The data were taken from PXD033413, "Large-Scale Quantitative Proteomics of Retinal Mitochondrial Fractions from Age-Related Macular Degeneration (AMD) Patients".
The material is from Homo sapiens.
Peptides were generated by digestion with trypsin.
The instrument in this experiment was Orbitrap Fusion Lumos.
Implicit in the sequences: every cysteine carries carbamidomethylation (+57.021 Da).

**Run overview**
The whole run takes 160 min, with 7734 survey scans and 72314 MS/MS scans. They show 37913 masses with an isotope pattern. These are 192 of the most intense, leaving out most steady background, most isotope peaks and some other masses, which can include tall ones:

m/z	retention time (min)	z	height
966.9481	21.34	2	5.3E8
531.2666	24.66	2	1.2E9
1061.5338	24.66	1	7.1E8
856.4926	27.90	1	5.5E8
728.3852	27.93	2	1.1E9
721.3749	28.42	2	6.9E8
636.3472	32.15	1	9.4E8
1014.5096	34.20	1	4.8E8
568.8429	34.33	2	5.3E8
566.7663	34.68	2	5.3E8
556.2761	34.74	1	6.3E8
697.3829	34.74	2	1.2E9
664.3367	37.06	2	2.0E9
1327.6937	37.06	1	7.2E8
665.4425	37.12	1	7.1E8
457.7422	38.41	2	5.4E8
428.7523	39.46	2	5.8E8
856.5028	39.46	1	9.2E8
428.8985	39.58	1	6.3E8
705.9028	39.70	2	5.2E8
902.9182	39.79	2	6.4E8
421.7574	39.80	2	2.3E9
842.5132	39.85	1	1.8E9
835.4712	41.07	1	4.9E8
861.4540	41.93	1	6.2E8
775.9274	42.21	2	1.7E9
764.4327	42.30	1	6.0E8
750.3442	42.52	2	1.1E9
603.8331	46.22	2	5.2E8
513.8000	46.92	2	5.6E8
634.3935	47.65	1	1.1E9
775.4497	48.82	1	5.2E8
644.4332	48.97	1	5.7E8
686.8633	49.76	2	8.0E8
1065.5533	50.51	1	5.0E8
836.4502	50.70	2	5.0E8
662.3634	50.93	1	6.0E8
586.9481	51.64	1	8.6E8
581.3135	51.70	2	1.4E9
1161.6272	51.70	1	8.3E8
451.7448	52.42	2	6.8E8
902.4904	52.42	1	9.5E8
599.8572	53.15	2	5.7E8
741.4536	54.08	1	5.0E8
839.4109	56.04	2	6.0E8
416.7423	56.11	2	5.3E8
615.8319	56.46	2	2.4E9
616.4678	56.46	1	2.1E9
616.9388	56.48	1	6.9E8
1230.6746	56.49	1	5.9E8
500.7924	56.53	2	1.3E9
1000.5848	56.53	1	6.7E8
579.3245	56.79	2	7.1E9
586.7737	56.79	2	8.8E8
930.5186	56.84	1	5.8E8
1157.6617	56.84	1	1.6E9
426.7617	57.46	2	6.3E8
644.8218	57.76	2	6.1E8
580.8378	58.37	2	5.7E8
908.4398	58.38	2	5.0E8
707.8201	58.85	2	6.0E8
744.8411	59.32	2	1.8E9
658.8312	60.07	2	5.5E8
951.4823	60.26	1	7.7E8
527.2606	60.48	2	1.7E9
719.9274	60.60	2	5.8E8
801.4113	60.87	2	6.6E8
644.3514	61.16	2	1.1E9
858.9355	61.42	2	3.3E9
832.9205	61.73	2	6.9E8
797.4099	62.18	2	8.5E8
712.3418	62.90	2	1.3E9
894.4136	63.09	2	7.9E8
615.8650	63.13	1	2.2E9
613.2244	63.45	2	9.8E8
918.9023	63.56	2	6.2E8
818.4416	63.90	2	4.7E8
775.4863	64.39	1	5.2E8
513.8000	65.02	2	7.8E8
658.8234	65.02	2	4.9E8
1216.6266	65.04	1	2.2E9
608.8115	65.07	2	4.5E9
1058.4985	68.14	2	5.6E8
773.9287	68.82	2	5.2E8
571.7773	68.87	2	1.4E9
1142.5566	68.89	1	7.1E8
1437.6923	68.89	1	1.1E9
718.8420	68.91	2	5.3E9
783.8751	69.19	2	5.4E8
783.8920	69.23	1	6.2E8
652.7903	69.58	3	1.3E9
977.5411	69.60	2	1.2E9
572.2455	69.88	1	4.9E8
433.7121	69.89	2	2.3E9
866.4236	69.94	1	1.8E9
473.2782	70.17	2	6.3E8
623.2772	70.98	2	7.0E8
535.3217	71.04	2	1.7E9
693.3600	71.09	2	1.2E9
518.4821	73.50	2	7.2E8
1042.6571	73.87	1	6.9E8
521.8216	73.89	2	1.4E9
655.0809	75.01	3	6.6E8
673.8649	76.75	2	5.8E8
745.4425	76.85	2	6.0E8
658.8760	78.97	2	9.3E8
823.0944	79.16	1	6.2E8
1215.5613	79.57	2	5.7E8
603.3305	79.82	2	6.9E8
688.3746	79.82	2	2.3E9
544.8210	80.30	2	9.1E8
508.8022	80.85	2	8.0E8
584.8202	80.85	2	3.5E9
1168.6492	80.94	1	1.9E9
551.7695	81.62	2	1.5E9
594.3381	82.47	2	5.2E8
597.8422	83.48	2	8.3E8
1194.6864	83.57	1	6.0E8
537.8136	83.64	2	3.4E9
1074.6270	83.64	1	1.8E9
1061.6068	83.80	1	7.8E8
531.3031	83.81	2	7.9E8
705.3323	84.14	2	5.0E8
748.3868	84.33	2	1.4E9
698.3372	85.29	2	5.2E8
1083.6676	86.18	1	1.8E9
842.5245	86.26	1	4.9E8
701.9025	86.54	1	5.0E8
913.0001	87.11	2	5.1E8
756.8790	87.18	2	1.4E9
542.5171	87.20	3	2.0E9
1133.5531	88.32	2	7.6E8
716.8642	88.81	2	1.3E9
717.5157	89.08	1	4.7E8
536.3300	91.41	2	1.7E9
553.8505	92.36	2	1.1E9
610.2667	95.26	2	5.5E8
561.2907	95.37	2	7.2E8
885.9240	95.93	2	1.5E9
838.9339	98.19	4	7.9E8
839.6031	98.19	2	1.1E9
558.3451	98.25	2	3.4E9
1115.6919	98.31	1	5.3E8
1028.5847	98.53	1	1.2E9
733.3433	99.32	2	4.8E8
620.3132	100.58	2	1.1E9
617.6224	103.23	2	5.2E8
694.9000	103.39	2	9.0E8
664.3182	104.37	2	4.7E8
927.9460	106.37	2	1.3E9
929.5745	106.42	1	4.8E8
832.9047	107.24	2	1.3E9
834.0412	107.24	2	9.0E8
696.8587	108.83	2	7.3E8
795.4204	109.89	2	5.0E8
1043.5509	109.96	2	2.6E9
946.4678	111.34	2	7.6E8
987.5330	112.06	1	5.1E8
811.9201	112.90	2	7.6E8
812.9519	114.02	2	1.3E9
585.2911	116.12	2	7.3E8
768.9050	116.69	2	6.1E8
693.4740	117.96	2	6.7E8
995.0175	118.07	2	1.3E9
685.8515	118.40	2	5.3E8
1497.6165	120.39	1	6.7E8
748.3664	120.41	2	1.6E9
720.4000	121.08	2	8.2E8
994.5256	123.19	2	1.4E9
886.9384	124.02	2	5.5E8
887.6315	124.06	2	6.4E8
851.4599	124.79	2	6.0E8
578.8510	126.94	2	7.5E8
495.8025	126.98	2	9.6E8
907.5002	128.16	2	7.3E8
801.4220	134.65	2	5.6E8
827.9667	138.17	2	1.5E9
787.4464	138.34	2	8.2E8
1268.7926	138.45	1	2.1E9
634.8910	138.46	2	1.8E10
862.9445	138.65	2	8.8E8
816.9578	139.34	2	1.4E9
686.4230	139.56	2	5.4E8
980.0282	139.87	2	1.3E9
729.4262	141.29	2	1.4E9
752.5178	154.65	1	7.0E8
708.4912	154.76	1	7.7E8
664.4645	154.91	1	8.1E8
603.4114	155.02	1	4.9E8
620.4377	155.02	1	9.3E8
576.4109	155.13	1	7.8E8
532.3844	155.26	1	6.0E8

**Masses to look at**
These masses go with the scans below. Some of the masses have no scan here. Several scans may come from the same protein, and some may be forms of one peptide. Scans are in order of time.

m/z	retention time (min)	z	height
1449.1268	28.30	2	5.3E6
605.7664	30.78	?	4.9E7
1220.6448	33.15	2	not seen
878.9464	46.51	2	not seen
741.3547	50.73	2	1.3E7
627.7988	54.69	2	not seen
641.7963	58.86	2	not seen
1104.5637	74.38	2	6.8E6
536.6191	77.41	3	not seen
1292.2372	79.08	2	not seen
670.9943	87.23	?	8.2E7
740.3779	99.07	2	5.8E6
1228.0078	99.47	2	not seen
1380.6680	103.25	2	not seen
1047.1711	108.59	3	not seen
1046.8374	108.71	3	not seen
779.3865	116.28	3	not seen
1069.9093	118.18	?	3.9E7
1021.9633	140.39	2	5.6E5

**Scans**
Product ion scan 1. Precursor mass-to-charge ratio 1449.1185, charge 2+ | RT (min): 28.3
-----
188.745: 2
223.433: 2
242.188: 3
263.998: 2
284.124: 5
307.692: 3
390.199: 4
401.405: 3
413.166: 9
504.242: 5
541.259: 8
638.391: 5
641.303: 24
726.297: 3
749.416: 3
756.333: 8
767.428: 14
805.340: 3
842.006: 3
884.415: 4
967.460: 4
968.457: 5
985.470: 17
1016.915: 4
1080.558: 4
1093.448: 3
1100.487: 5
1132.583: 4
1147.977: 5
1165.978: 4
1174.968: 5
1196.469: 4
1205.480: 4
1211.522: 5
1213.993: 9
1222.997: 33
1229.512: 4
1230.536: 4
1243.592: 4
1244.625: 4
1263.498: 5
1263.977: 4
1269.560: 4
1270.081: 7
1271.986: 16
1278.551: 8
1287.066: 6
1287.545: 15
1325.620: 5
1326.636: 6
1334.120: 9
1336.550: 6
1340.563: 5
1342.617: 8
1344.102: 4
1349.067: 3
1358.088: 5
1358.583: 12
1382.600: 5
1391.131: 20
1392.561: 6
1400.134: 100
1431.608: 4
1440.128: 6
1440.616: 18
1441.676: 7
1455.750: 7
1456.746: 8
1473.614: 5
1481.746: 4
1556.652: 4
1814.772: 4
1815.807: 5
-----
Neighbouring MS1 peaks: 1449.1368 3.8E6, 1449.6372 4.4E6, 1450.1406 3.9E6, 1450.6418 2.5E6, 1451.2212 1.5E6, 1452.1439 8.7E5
Peptide candidates: {"LLKPGEEPSEYT(+79.97)DEEDTKDHNKQD": 0.80, "LLKPGEEPS(+79.97)EYTDEEDTKDHNKQD": 0.20}
Too few site-determining ions to place the modification firmly.
Source protein: Membrane-associated progesterone receptor component 2 (PGRMC2, O15173)
Explained peaks, taking the likeliest candidate:
1400.134 prec-98(2+)
1222.997 y21-98(2+)
641.303 y5
1440.616 prec-17(2+)
985.470 y8
1271.986 y21(2+)
767.428 b7
1358.583 y11
413.166 PGEE internal
756.333 y6
1441.676 b13-98
1440.128 prec-18(2+)
1287.066 y22-98(2+)
1392.561 y23(2+)
1326.636 b12-98
1473.614 y12
1340.563 y11-18
1263.498 y21-17(2+)
504.242 y4
1100.487 y9
1382.600 b23(2+)
284.124 PGE internal
968.457 y8-17
638.391 b6
1211.522 y10-18
390.199 y3
884.415 y7
1016.915 y17-98(2+)
1814.772 b16-98
967.460 y8-18
1080.558 b10
1556.652 y13-98
749.416 b7-18
242.188 LK internal

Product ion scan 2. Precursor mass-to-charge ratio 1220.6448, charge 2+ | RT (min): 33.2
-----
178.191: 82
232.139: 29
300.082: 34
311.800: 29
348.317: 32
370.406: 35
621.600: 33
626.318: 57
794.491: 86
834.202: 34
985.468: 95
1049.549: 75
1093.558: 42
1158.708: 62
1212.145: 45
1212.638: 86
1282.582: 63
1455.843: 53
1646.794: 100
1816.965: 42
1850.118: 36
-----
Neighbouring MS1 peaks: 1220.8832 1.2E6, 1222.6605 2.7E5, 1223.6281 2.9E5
Peptide candidates: {"KQSPPKKPAPVPAEPFDNTTYK": 0.60, "none of these": 0.40}
Source protein: NADH dehydrogenase [ubiquinone] flavoprotein 3, mitochondrial (NDUFV3, P56181), if the peptide is right
Explained peaks:
1646.794 y15
985.468 y8
1212.638 prec-17(2+) iso1
794.491 b7
1158.708 b11
626.318 y5
1455.843 b14
1212.145 prec-17(2+)

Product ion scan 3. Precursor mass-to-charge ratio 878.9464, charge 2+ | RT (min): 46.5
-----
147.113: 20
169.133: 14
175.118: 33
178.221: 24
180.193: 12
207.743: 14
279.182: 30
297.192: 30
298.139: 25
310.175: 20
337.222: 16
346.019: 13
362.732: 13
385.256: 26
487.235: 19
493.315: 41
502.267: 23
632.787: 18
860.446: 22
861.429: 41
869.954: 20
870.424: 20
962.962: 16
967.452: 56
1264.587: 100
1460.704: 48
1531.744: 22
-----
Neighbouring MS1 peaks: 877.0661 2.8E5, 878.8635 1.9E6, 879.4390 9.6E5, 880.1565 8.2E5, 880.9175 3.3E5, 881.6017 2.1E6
Peptide candidates: {"KPAPVPAEPFD(-18.01)NTTYK": 0.25, "KPAPVPAEPFDNT(-18.01)TYK": 0.05, "KPAPVPAEPFDNTT(-18.01)YK": 0.05, "none of these": 0.65}
Too few site-determining ions to place the modification firmly.
Source protein: NADH dehydrogenase [ubiquinone] flavoprotein 3, mitochondrial (NDUFV3, P56181), if the peptide is right
Explained peaks, taking the likeliest candidate:
1264.587 y11
967.452 y8
1460.704 y13
493.315 b5
297.192 b3
279.182 b3-18
298.139 PAE internal
1531.744 y14
147.113 y1
310.175 y2
869.954 prec-18(2+)

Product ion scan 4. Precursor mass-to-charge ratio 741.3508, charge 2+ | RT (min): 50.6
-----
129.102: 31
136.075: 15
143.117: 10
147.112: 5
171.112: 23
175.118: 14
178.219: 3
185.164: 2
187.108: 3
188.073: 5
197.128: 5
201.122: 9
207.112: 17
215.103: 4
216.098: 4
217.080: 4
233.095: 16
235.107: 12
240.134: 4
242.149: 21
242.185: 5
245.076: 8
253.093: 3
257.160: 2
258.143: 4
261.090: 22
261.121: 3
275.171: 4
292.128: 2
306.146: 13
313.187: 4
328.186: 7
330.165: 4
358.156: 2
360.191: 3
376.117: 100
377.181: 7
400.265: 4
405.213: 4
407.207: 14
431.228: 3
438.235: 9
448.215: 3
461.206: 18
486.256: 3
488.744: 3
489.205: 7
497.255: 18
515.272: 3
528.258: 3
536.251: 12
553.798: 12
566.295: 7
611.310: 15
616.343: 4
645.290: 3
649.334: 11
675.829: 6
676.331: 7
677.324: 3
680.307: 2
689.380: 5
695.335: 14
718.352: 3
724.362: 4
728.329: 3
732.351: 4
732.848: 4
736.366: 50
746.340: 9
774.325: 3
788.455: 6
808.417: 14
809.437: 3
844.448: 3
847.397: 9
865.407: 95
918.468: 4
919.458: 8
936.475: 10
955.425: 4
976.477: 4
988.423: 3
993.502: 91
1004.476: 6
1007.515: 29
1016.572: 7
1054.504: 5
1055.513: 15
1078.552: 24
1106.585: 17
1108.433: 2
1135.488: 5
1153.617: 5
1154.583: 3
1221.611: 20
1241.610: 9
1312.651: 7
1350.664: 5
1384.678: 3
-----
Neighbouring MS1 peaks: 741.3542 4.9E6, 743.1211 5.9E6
Peptide candidates: {"MEDIKESIETMR": 0.99}
Source protein: Transmembrane emp24 domain-containing protein 1 (TMED1, Q13445)
Explained peaks:
376.117 b3
865.407 y7
993.502 y8
736.366 y6
261.090 b2
1221.611 y10
497.255 y8(2+)
461.206 a4
1106.585 y9
233.095 a2
611.310 y10(2+)
175.118 y1
407.207 y3
536.251 y4
553.798 y9(2+)
649.334 y5
847.397 y7-18
746.340 b6
201.122 SI internal
245.076 ED internal
489.205 b4
676.331 y11(2+) iso1
675.829 y11(2+)
1350.664 y11
242.185 IK internal
732.848 prec-17(2+)
217.080 ES internal
330.165 ESI internal
976.477 y8-17
240.134 KE-18 internal
258.143 KE internal
732.351 prec-18(2+)
728.329 b6-18
718.352 y6-18
486.256 EDIK internal
488.744 y8-17(2+)
645.290 b11-18(2+)
Probably mixed in: VAAYAAQLEQYQK, charge 2, m/z 741.88; its peaks: y1 147.112, b2 171.112, b3 242.149, y2 275.171, b4 405.213, y3 438.235, y4 566.295, y5 695.335, y6 808.417, y7 936.475, y8 1007.515, y9 1078.552, y10 1241.610, y11 1312.651

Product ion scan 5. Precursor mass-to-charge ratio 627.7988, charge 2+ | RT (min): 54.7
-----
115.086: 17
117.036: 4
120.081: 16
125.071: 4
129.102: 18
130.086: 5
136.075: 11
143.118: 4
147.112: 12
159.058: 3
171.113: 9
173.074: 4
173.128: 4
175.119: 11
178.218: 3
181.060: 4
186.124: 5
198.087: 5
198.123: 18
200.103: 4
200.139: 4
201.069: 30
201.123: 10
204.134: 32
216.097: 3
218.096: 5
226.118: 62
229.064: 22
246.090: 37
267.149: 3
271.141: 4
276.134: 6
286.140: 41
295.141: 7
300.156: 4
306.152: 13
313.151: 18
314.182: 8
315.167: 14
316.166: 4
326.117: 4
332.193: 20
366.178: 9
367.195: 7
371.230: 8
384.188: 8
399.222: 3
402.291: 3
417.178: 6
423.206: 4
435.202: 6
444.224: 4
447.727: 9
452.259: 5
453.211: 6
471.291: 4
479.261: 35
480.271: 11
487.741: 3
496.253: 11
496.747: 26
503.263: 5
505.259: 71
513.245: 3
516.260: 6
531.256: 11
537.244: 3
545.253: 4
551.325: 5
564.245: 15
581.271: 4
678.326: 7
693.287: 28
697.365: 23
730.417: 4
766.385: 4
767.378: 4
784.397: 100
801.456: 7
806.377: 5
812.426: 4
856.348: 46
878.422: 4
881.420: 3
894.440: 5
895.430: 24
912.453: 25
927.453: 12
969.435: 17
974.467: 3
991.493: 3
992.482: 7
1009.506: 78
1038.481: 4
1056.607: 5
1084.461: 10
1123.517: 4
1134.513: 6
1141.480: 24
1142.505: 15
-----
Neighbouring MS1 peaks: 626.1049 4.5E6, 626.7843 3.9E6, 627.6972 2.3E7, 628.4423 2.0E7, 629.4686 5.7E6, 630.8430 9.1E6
Peptide candidates: {"MNPQSAFFQGK": 0.99}
Source protein: Sterol carrier protein 2 (SCP2, P22307)
Explained peaks:
784.397 y7
1009.506 y9
505.259 y9(2+)
226.118 PQ internal
246.090 b2
479.261 y4
204.134 y2
496.747 y9-17(2+)
912.453 y8
895.430 y8-17
697.365 y6
229.064 b2-17
332.193 y3
198.123 PQ-28 internal
313.151 PQS internal
129.102 y1-18
120.081 Imm-F
315.167 y3-17
147.112 y1
531.256 PQSAF internal
496.253 y9-18(2+)
366.178 AFF internal
447.727 y8-18(2+)
384.188 y7-17(2+)
314.182 y3-18
678.326 PQSAFF internal
295.141 FF internal
992.482 y9-17
276.134 FQ internal
453.211 SAFF internal
186.124 y2-18
198.087 QS-18 internal
894.440 y8-18
130.086 y1-17
218.096 a2
326.117 b3-17
767.378 y7-17
766.385 y7-18
267.149 FF-28 internal
216.097 QS internal
991.493 y9-18
Probably mixed in: LGDLYEEEMR, charge 2, m/z 627.79; its peaks: b2 171.113, y1 175.119, b3 286.140, b4 399.222, y3 435.202, y4 564.245, y5 693.287, y6 856.348, y7 969.435, y8 1084.461, y9 1141.480

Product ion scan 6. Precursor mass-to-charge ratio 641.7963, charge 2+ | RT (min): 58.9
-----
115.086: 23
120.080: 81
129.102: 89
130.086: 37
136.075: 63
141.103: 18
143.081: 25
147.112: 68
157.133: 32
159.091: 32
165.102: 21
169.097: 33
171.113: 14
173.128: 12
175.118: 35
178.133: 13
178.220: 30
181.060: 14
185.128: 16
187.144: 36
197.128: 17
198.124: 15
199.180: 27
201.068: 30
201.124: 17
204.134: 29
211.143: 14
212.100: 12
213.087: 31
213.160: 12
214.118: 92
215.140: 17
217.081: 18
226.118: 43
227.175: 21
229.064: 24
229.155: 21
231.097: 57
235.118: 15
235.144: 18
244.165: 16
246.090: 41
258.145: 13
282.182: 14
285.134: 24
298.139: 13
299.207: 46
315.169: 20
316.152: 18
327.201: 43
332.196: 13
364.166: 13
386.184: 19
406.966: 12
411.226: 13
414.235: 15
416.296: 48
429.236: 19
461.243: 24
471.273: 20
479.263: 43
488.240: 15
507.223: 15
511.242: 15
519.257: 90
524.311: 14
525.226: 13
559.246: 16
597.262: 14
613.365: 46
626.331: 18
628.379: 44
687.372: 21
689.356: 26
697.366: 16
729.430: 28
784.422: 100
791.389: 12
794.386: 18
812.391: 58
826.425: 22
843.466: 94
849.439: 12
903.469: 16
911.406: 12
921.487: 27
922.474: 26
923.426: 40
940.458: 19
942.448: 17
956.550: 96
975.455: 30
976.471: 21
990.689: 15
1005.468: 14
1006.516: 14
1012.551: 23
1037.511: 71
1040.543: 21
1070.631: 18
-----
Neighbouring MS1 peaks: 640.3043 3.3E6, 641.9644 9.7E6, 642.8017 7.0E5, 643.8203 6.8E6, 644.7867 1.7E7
Relative to scan 5, this peptide measures about 27.99 Da heavier. The peaks in common include that scan's b2, y1, y2, y3, y4 and y6. Shifted by that mass, divided by the ion's charge: scan 5's y7 to 812.391, y8 to 940.458, y9 to 1037.511, y9(2+) to 519.257.
Peptide candidates: {"MNPQS(+27.99)AFFQGK": 0.90}
Source protein: Sterol carrier protein 2 (SCP2, P22307)
Explained peaks:
519.257 y9(2+)
129.102 y1-18
120.080 Imm-F
1037.511 y9
147.112 y1
812.391 y7
479.263 y4
246.090 b2
923.426 y8-17
130.086 y1-17
204.134 y2
229.064 b2-17
315.169 y3-17
940.458 y8
626.331 y5
794.386 y7-18
697.366 y6
332.196 y3

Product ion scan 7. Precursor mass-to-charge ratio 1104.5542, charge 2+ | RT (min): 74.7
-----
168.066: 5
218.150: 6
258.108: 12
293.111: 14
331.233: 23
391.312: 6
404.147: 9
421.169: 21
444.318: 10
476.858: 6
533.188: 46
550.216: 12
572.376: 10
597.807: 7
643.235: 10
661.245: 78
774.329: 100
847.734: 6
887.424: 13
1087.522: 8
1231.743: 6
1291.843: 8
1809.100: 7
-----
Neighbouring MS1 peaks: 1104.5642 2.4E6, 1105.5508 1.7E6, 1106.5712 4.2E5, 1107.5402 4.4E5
Peptide candidates: none found

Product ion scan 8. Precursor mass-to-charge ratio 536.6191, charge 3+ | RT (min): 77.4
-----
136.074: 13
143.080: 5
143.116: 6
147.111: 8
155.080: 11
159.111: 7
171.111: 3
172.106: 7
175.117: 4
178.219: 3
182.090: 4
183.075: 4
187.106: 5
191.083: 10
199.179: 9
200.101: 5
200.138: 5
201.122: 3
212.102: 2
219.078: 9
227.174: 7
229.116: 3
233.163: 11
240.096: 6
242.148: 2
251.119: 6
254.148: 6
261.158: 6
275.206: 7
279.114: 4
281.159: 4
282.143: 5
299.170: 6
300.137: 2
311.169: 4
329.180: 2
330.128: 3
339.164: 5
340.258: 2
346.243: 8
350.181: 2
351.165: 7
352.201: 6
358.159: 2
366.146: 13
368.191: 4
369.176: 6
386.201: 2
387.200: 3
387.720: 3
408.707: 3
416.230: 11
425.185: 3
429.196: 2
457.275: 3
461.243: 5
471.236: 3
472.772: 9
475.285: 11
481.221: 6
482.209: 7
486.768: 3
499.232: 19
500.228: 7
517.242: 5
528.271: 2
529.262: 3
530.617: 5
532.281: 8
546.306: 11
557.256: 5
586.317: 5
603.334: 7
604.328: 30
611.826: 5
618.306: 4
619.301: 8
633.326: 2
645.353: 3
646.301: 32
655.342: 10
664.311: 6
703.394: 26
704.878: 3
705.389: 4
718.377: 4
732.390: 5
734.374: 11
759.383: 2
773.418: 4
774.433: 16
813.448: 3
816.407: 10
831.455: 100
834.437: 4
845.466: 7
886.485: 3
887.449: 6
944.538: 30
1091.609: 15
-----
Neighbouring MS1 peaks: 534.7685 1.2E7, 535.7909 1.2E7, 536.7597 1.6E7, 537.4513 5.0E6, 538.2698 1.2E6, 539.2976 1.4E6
Peptide candidates: {"QAVSMFLGAVEEAKK": 0.99}
Source protein: Alpha-aminoadipic semialdehyde dehydrogenase (ALDH7A1, P49419)
Explained peaks:
831.455 y8
646.301 b6-18
944.538 y9
604.328 y5
703.394 y6
499.232 b5-18
774.433 y7
1091.609 y10
366.146 SMF internal
233.163 FL-28 internal
546.306 y10(2+)
475.285 y4
416.230 y8(2+)
816.407 b8-18
655.342 y12(2+)
191.083 SM-28 internal
219.078 SM internal
472.772 y9(2+)
346.243 y3
147.111 y1
275.206 y2
172.106 a2
159.111 VS-28 internal
352.201 y6(2+)
143.116 AV-28 internal
369.176 b4-17
664.311 b6
251.119 MF-28 internal
887.449 b9-18
261.158 FL internal
299.170 b3
282.143 b3-17
586.317 y5-18
611.826 y11(2+)
200.138 AK internal
517.242 b5
187.106 VS internal
200.101 b2
530.617 prec-18(3+)
368.191 b4-18
183.075 b2-17
182.090 b2-18
281.159 b3-18
279.114 MF internal
311.169 EAK-18 internal
387.720 y7(2+)
704.878 y13(2+)
229.116 VE internal
171.111 AV internal
201.122 VE-28 internal
813.448 y8-18
330.128 EEA internal
457.275 y4-18
429.196 AVEE internal
759.383 b7-18
329.180 EAK internal
242.148 LGA internal
358.159 VEE internal
386.201 b4

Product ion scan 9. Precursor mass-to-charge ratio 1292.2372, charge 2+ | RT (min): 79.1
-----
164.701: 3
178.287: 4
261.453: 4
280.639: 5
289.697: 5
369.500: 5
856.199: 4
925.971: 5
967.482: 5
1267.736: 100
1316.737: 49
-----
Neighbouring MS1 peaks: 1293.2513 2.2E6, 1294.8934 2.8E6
Peptide candidates: {"VSGAVATAVLWVLAALLAM(+15.99)PVM(+15.99)VLR": 0.60, "none of these": 0.40}
Source protein: Apelin receptor (APLNR, P35414), if the peptide is right
Explained peaks:
1267.736 b13
1316.737 y12

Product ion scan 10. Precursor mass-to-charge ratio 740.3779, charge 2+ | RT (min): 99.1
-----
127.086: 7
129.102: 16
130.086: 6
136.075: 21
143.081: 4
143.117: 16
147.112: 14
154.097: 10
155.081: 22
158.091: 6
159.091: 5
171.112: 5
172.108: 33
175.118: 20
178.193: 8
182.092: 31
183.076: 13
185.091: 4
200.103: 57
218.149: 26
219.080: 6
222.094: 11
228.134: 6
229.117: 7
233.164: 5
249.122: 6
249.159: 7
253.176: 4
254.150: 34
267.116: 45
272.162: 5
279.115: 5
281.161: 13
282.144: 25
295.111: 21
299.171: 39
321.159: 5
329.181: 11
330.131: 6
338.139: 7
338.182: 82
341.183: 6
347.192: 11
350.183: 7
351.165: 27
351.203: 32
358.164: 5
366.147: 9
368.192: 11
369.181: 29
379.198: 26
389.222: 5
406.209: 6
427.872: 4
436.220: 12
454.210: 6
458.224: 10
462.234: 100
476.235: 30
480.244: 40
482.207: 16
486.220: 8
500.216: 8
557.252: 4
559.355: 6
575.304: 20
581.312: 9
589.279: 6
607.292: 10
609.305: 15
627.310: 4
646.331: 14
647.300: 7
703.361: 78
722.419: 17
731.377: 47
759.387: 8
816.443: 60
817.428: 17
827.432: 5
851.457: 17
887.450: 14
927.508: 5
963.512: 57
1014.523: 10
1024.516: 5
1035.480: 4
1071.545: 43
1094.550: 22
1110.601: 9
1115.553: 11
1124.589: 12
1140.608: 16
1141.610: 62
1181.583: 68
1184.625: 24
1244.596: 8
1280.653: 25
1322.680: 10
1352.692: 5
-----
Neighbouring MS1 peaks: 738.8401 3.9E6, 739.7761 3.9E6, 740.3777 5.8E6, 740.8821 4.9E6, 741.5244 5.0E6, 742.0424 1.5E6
Compared with scan 8, this peptide measures about 128.09 Da lighter. The peaks in common include scan 8's b2, b3 and y1. Shifted by that mass: that scan's y3 to 218.149 (y2 here), y4 to 347.192 (y3 here), y5 to 476.235 (y4 here), y6 to 575.304 (y5 here), y8 to 703.361 (y7 here).
Peptide candidates: {"QAVSMFLGAVEEAK": 0.99}
Source protein: Alpha-aminoadipic semialdehyde dehydrogenase (ALDH7A1, P49419)
Explained peaks:
703.361 y7
1181.583 y11
816.443 y8
963.512 y9
200.103 b2
731.377 prec-18(2+)
299.171 b3
172.108 a2
182.092 b2-18
476.235 y4
218.149 y2
1280.653 y12
282.144 b3-17
1094.550 y10
575.304 y5
143.117 AV-28 internal
129.102 y1-18
147.112 y1
887.450 b9-18
281.161 b3-18
183.076 b2-17
368.192 b4-18
329.181 y3-18
347.192 y3
1115.553 b11-18
458.224 y4-18
366.147 SMF internal
500.216 b5-17
759.387 b7-18
1244.596 b12-18
229.117 VE internal
130.086 y1-17
219.080 SM internal
330.131 EEA internal
228.134 GAV internal
279.115 MF internal
171.112 AV internal
Probably mixed in: MYLGYEYVTAIR, charge 2, m/z 739.87; its peaks: y1 175.118, b2 295.111, y5 559.355, y6 722.419, y7 851.457, y8 1014.523, y9 1071.545, y10 1184.625

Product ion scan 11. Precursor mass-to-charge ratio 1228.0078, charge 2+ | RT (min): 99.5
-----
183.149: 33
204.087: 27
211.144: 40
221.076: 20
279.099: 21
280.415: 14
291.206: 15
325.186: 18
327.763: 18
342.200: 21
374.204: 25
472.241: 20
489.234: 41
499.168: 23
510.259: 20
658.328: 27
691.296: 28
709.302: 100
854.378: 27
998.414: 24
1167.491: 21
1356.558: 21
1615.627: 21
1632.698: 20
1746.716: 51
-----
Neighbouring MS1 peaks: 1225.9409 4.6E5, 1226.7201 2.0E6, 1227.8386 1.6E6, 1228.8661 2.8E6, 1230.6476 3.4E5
Peptide candidates: {"LLDD(-18.01)HDYGSWGNYNNPLYDDS": 0.15, "LLDDHD(-18.01)YGSWGNYNNPLYDDS": 0.15, "none of these": 0.70}
Too few site-determining ions to place the modification firmly.
Source protein: Prostate androgen-regulated mucin-like protein 1 (PARM1, Q6UWI2), if the peptide is right
Explained peaks, taking the likeliest candidate:
709.302 y6
1746.716 b15
489.234 PLYD internal
211.144 PL internal
183.149 PL-28 internal
691.296 b6
854.378 b7
374.204 PLY internal
998.414 b9
499.168 y4
1615.627 b14-17
342.200 b3
279.099 DY internal
1632.698 b14
221.076 y2
325.186 NPL internal

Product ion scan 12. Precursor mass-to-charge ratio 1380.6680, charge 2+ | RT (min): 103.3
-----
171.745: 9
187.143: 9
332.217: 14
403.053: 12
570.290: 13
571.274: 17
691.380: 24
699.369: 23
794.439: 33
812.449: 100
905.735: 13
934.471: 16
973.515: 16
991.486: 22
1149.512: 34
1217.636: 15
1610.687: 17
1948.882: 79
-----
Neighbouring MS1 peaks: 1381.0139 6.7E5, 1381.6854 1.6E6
Peptide candidates: {"VLEDNKLP(+15.99)GAICSLTCGGAD(-18.01)IGTAMAK": 0.15, "VLEDNKLPGAICSLTCGGAD(-18.01)IGTAM(+15.99)AK": 0.15, "VLEDNKLPGAICSLTCGGADIGT(-18.01)AM(+15.99)AK": 0.05, "none of these": 0.65}
Too few site-determining ions to place the modification firmly.
Source protein: Alpha-aminoadipic semialdehyde dehydrogenase (ALDH7A1, P49419), if the peptide is right
Explained peaks, taking the likeliest candidate:
812.449 b7
1948.882 y20
794.439 b7-18
691.380 y7
699.369 b6
571.274 b5

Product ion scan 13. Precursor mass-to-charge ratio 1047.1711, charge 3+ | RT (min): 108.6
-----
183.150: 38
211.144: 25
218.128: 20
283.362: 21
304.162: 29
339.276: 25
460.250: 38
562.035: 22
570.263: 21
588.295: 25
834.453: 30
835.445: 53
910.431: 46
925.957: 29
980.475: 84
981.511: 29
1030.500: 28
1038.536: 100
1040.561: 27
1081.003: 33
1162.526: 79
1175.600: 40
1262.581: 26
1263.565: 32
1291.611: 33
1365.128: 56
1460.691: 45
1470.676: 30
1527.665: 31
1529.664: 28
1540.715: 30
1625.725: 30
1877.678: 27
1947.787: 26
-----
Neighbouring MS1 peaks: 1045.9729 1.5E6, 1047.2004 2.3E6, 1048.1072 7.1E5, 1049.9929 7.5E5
Peptide candidates: {"ISPLFGHLDMHSGAQSGPMHGFGFGLPTSR via the M+1 peak": 0.60, "none of these": 0.40}
Source protein: Branched-chain alpha-ketoacid dehydrogenase kinase (BCKDK, O14874), if the peptide is right
Explained peaks:
1038.536 y10
1460.691 y14
1175.600 y11
460.250 y4
834.453 y8
981.511 y9
1262.581 y24(2+)
588.295 y11(2+)

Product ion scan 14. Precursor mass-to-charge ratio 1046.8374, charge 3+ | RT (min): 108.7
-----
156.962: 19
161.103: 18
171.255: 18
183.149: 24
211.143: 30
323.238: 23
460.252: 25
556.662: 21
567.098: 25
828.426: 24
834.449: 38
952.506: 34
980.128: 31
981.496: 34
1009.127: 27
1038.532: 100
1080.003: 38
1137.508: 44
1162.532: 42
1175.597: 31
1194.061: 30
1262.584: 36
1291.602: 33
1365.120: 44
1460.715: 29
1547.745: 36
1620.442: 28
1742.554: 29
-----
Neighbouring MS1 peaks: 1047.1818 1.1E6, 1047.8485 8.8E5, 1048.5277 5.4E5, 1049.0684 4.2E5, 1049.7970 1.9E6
Peptide candidates: {"ISPLFGHLDMHSGAQSGPMHGFGFGLPTSR": 0.90}
Source protein: Branched-chain alpha-ketoacid dehydrogenase kinase (BCKDK, O14874)
Explained peaks:
1038.532 y10
1137.508 y22(2+)
1080.003 y21(2+)
834.449 y8
1547.745 y15
1262.584 y24(2+)
1175.597 y11
211.143 PL internal
1194.061 y23(2+)
1460.715 y14
460.252 y4
183.149 PL-28 internal

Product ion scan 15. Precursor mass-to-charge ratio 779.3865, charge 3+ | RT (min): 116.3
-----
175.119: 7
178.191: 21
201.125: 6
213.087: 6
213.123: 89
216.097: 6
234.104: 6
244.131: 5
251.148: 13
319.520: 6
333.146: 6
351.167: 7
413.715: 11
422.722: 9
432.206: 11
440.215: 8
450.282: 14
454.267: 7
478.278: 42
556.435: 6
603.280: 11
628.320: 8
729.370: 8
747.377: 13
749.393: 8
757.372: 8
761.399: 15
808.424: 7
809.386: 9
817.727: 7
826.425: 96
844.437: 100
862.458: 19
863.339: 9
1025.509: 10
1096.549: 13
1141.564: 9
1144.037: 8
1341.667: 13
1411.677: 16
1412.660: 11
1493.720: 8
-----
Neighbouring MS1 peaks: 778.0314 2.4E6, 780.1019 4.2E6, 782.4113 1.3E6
Peptide candidates: {"HLGGIPWTYAEDAVPTLT(-18.01)PCR": 0.80, "HLGGIPWTYAEDAVPT(-18.01)LTPCR": 0.10, "none of these": 0.10}
Too few site-determining ions to place the modification firmly.
Source protein: Cytochrome b-c1 complex subunit 1, mitochondrial (UQCRC1, P31930)
Explained peaks, taking the likeliest candidate:
844.437 b8-18
826.425 y7
478.278 b5
862.458 b8
1411.677 b13
761.399 b7
450.282 a5
251.148 b2
1096.549 b10
413.715 y7(2+)
432.206 y3
1025.509 b9
809.386 y7-17
422.722 b8-18(2+)
729.370 y6
628.320 y5
808.424 y7-18
175.119 y1

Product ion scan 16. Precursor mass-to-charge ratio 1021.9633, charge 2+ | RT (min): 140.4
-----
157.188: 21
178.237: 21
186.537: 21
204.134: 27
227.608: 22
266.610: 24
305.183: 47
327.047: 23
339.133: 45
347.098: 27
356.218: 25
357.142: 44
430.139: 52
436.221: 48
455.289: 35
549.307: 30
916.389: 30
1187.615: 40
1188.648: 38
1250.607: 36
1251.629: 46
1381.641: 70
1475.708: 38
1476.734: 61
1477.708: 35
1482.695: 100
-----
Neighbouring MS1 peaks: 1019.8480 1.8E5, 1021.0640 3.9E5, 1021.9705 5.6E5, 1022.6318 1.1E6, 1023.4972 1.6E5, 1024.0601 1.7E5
Peptide candidates: {"ADCTITMAD(-18.01)SDFLALMTGK": 0.20, "ADCTITMADSD(-18.01)FLALMTGK": 0.15, "none of these": 0.65}
Too few site-determining ions to place the modification firmly.
Source protein: Sterol carrier protein 2 (SCP2, P22307), if the peptide is right
Explained peaks, taking the likeliest candidate:
1482.695 y14
1381.641 y13
430.139 b4-18
436.221 y4
305.183 y3
1250.607 y12
549.307 y5
347.098 b3
204.134 y2

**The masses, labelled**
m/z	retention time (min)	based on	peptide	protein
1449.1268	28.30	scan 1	LLKPGEEPSEYT(+79.97)DEEDTKDHNKQD (site uncertain)	PGRMC2
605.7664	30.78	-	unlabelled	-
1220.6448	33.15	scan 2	KQSPPKKPAPVPAEPFDNTTYK (uncertain)	NDUFV3, if the peptide is right
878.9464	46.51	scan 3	KPAPVPAEPFD(-18.01)NTTYK (only a guess)	NDUFV3, if the peptide is right
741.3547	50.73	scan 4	MEDIKESIETMR	TMED1
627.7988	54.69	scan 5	MNPQSAFFQGK	SCP2
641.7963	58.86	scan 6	MNPQS(+27.99)AFFQGK	SCP2
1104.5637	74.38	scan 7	unlabelled	-
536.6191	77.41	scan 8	QAVSMFLGAVEEAKK	ALDH7A1
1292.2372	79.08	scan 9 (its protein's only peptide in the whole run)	VSGAVATAVLWVLAALLAM(+15.99)PVM(+15.99)VLR (uncertain)	APLNR, if the peptide is right (rests on one peptide)
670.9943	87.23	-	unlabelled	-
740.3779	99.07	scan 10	QAVSMFLGAVEEAK	ALDH7A1
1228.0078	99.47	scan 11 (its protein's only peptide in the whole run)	LLDD(-18.01)HDYGSWGNYNNPLYDDS (only a guess)	PARM1, if the peptide is right (rests on one peptide)
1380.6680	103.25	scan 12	VLEDNKLP(+15.99)GAICSLTCGGAD(-18.01)IGTAMAK (only a guess)	ALDH7A1, if the peptide is right
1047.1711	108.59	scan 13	ISPLFGHLDMHSGAQSGPMHGFGFGLPTSR via the M+1 peak (uncertain)	BCKDK, if the peptide is right
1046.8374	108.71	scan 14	ISPLFGHLDMHSGAQSGPMHGFGFGLPTSR	BCKDK
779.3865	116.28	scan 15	HLGGIPWTYAEDAVPTLT(-18.01)PCR (site uncertain)	UQCRC1
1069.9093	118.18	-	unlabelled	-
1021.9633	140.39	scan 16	ADCTITMAD(-18.01)SDFLALMTGK (only a guess)	SCP2, if the peptide is right

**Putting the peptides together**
- Scans 8 and 10: 2 peptides of Alpha-aminoadipic semialdehyde dehydrogenase (ALDH7A1, P49419). These scans cover residues 376-390 of its 539 residues. Scan 12 may belong here too.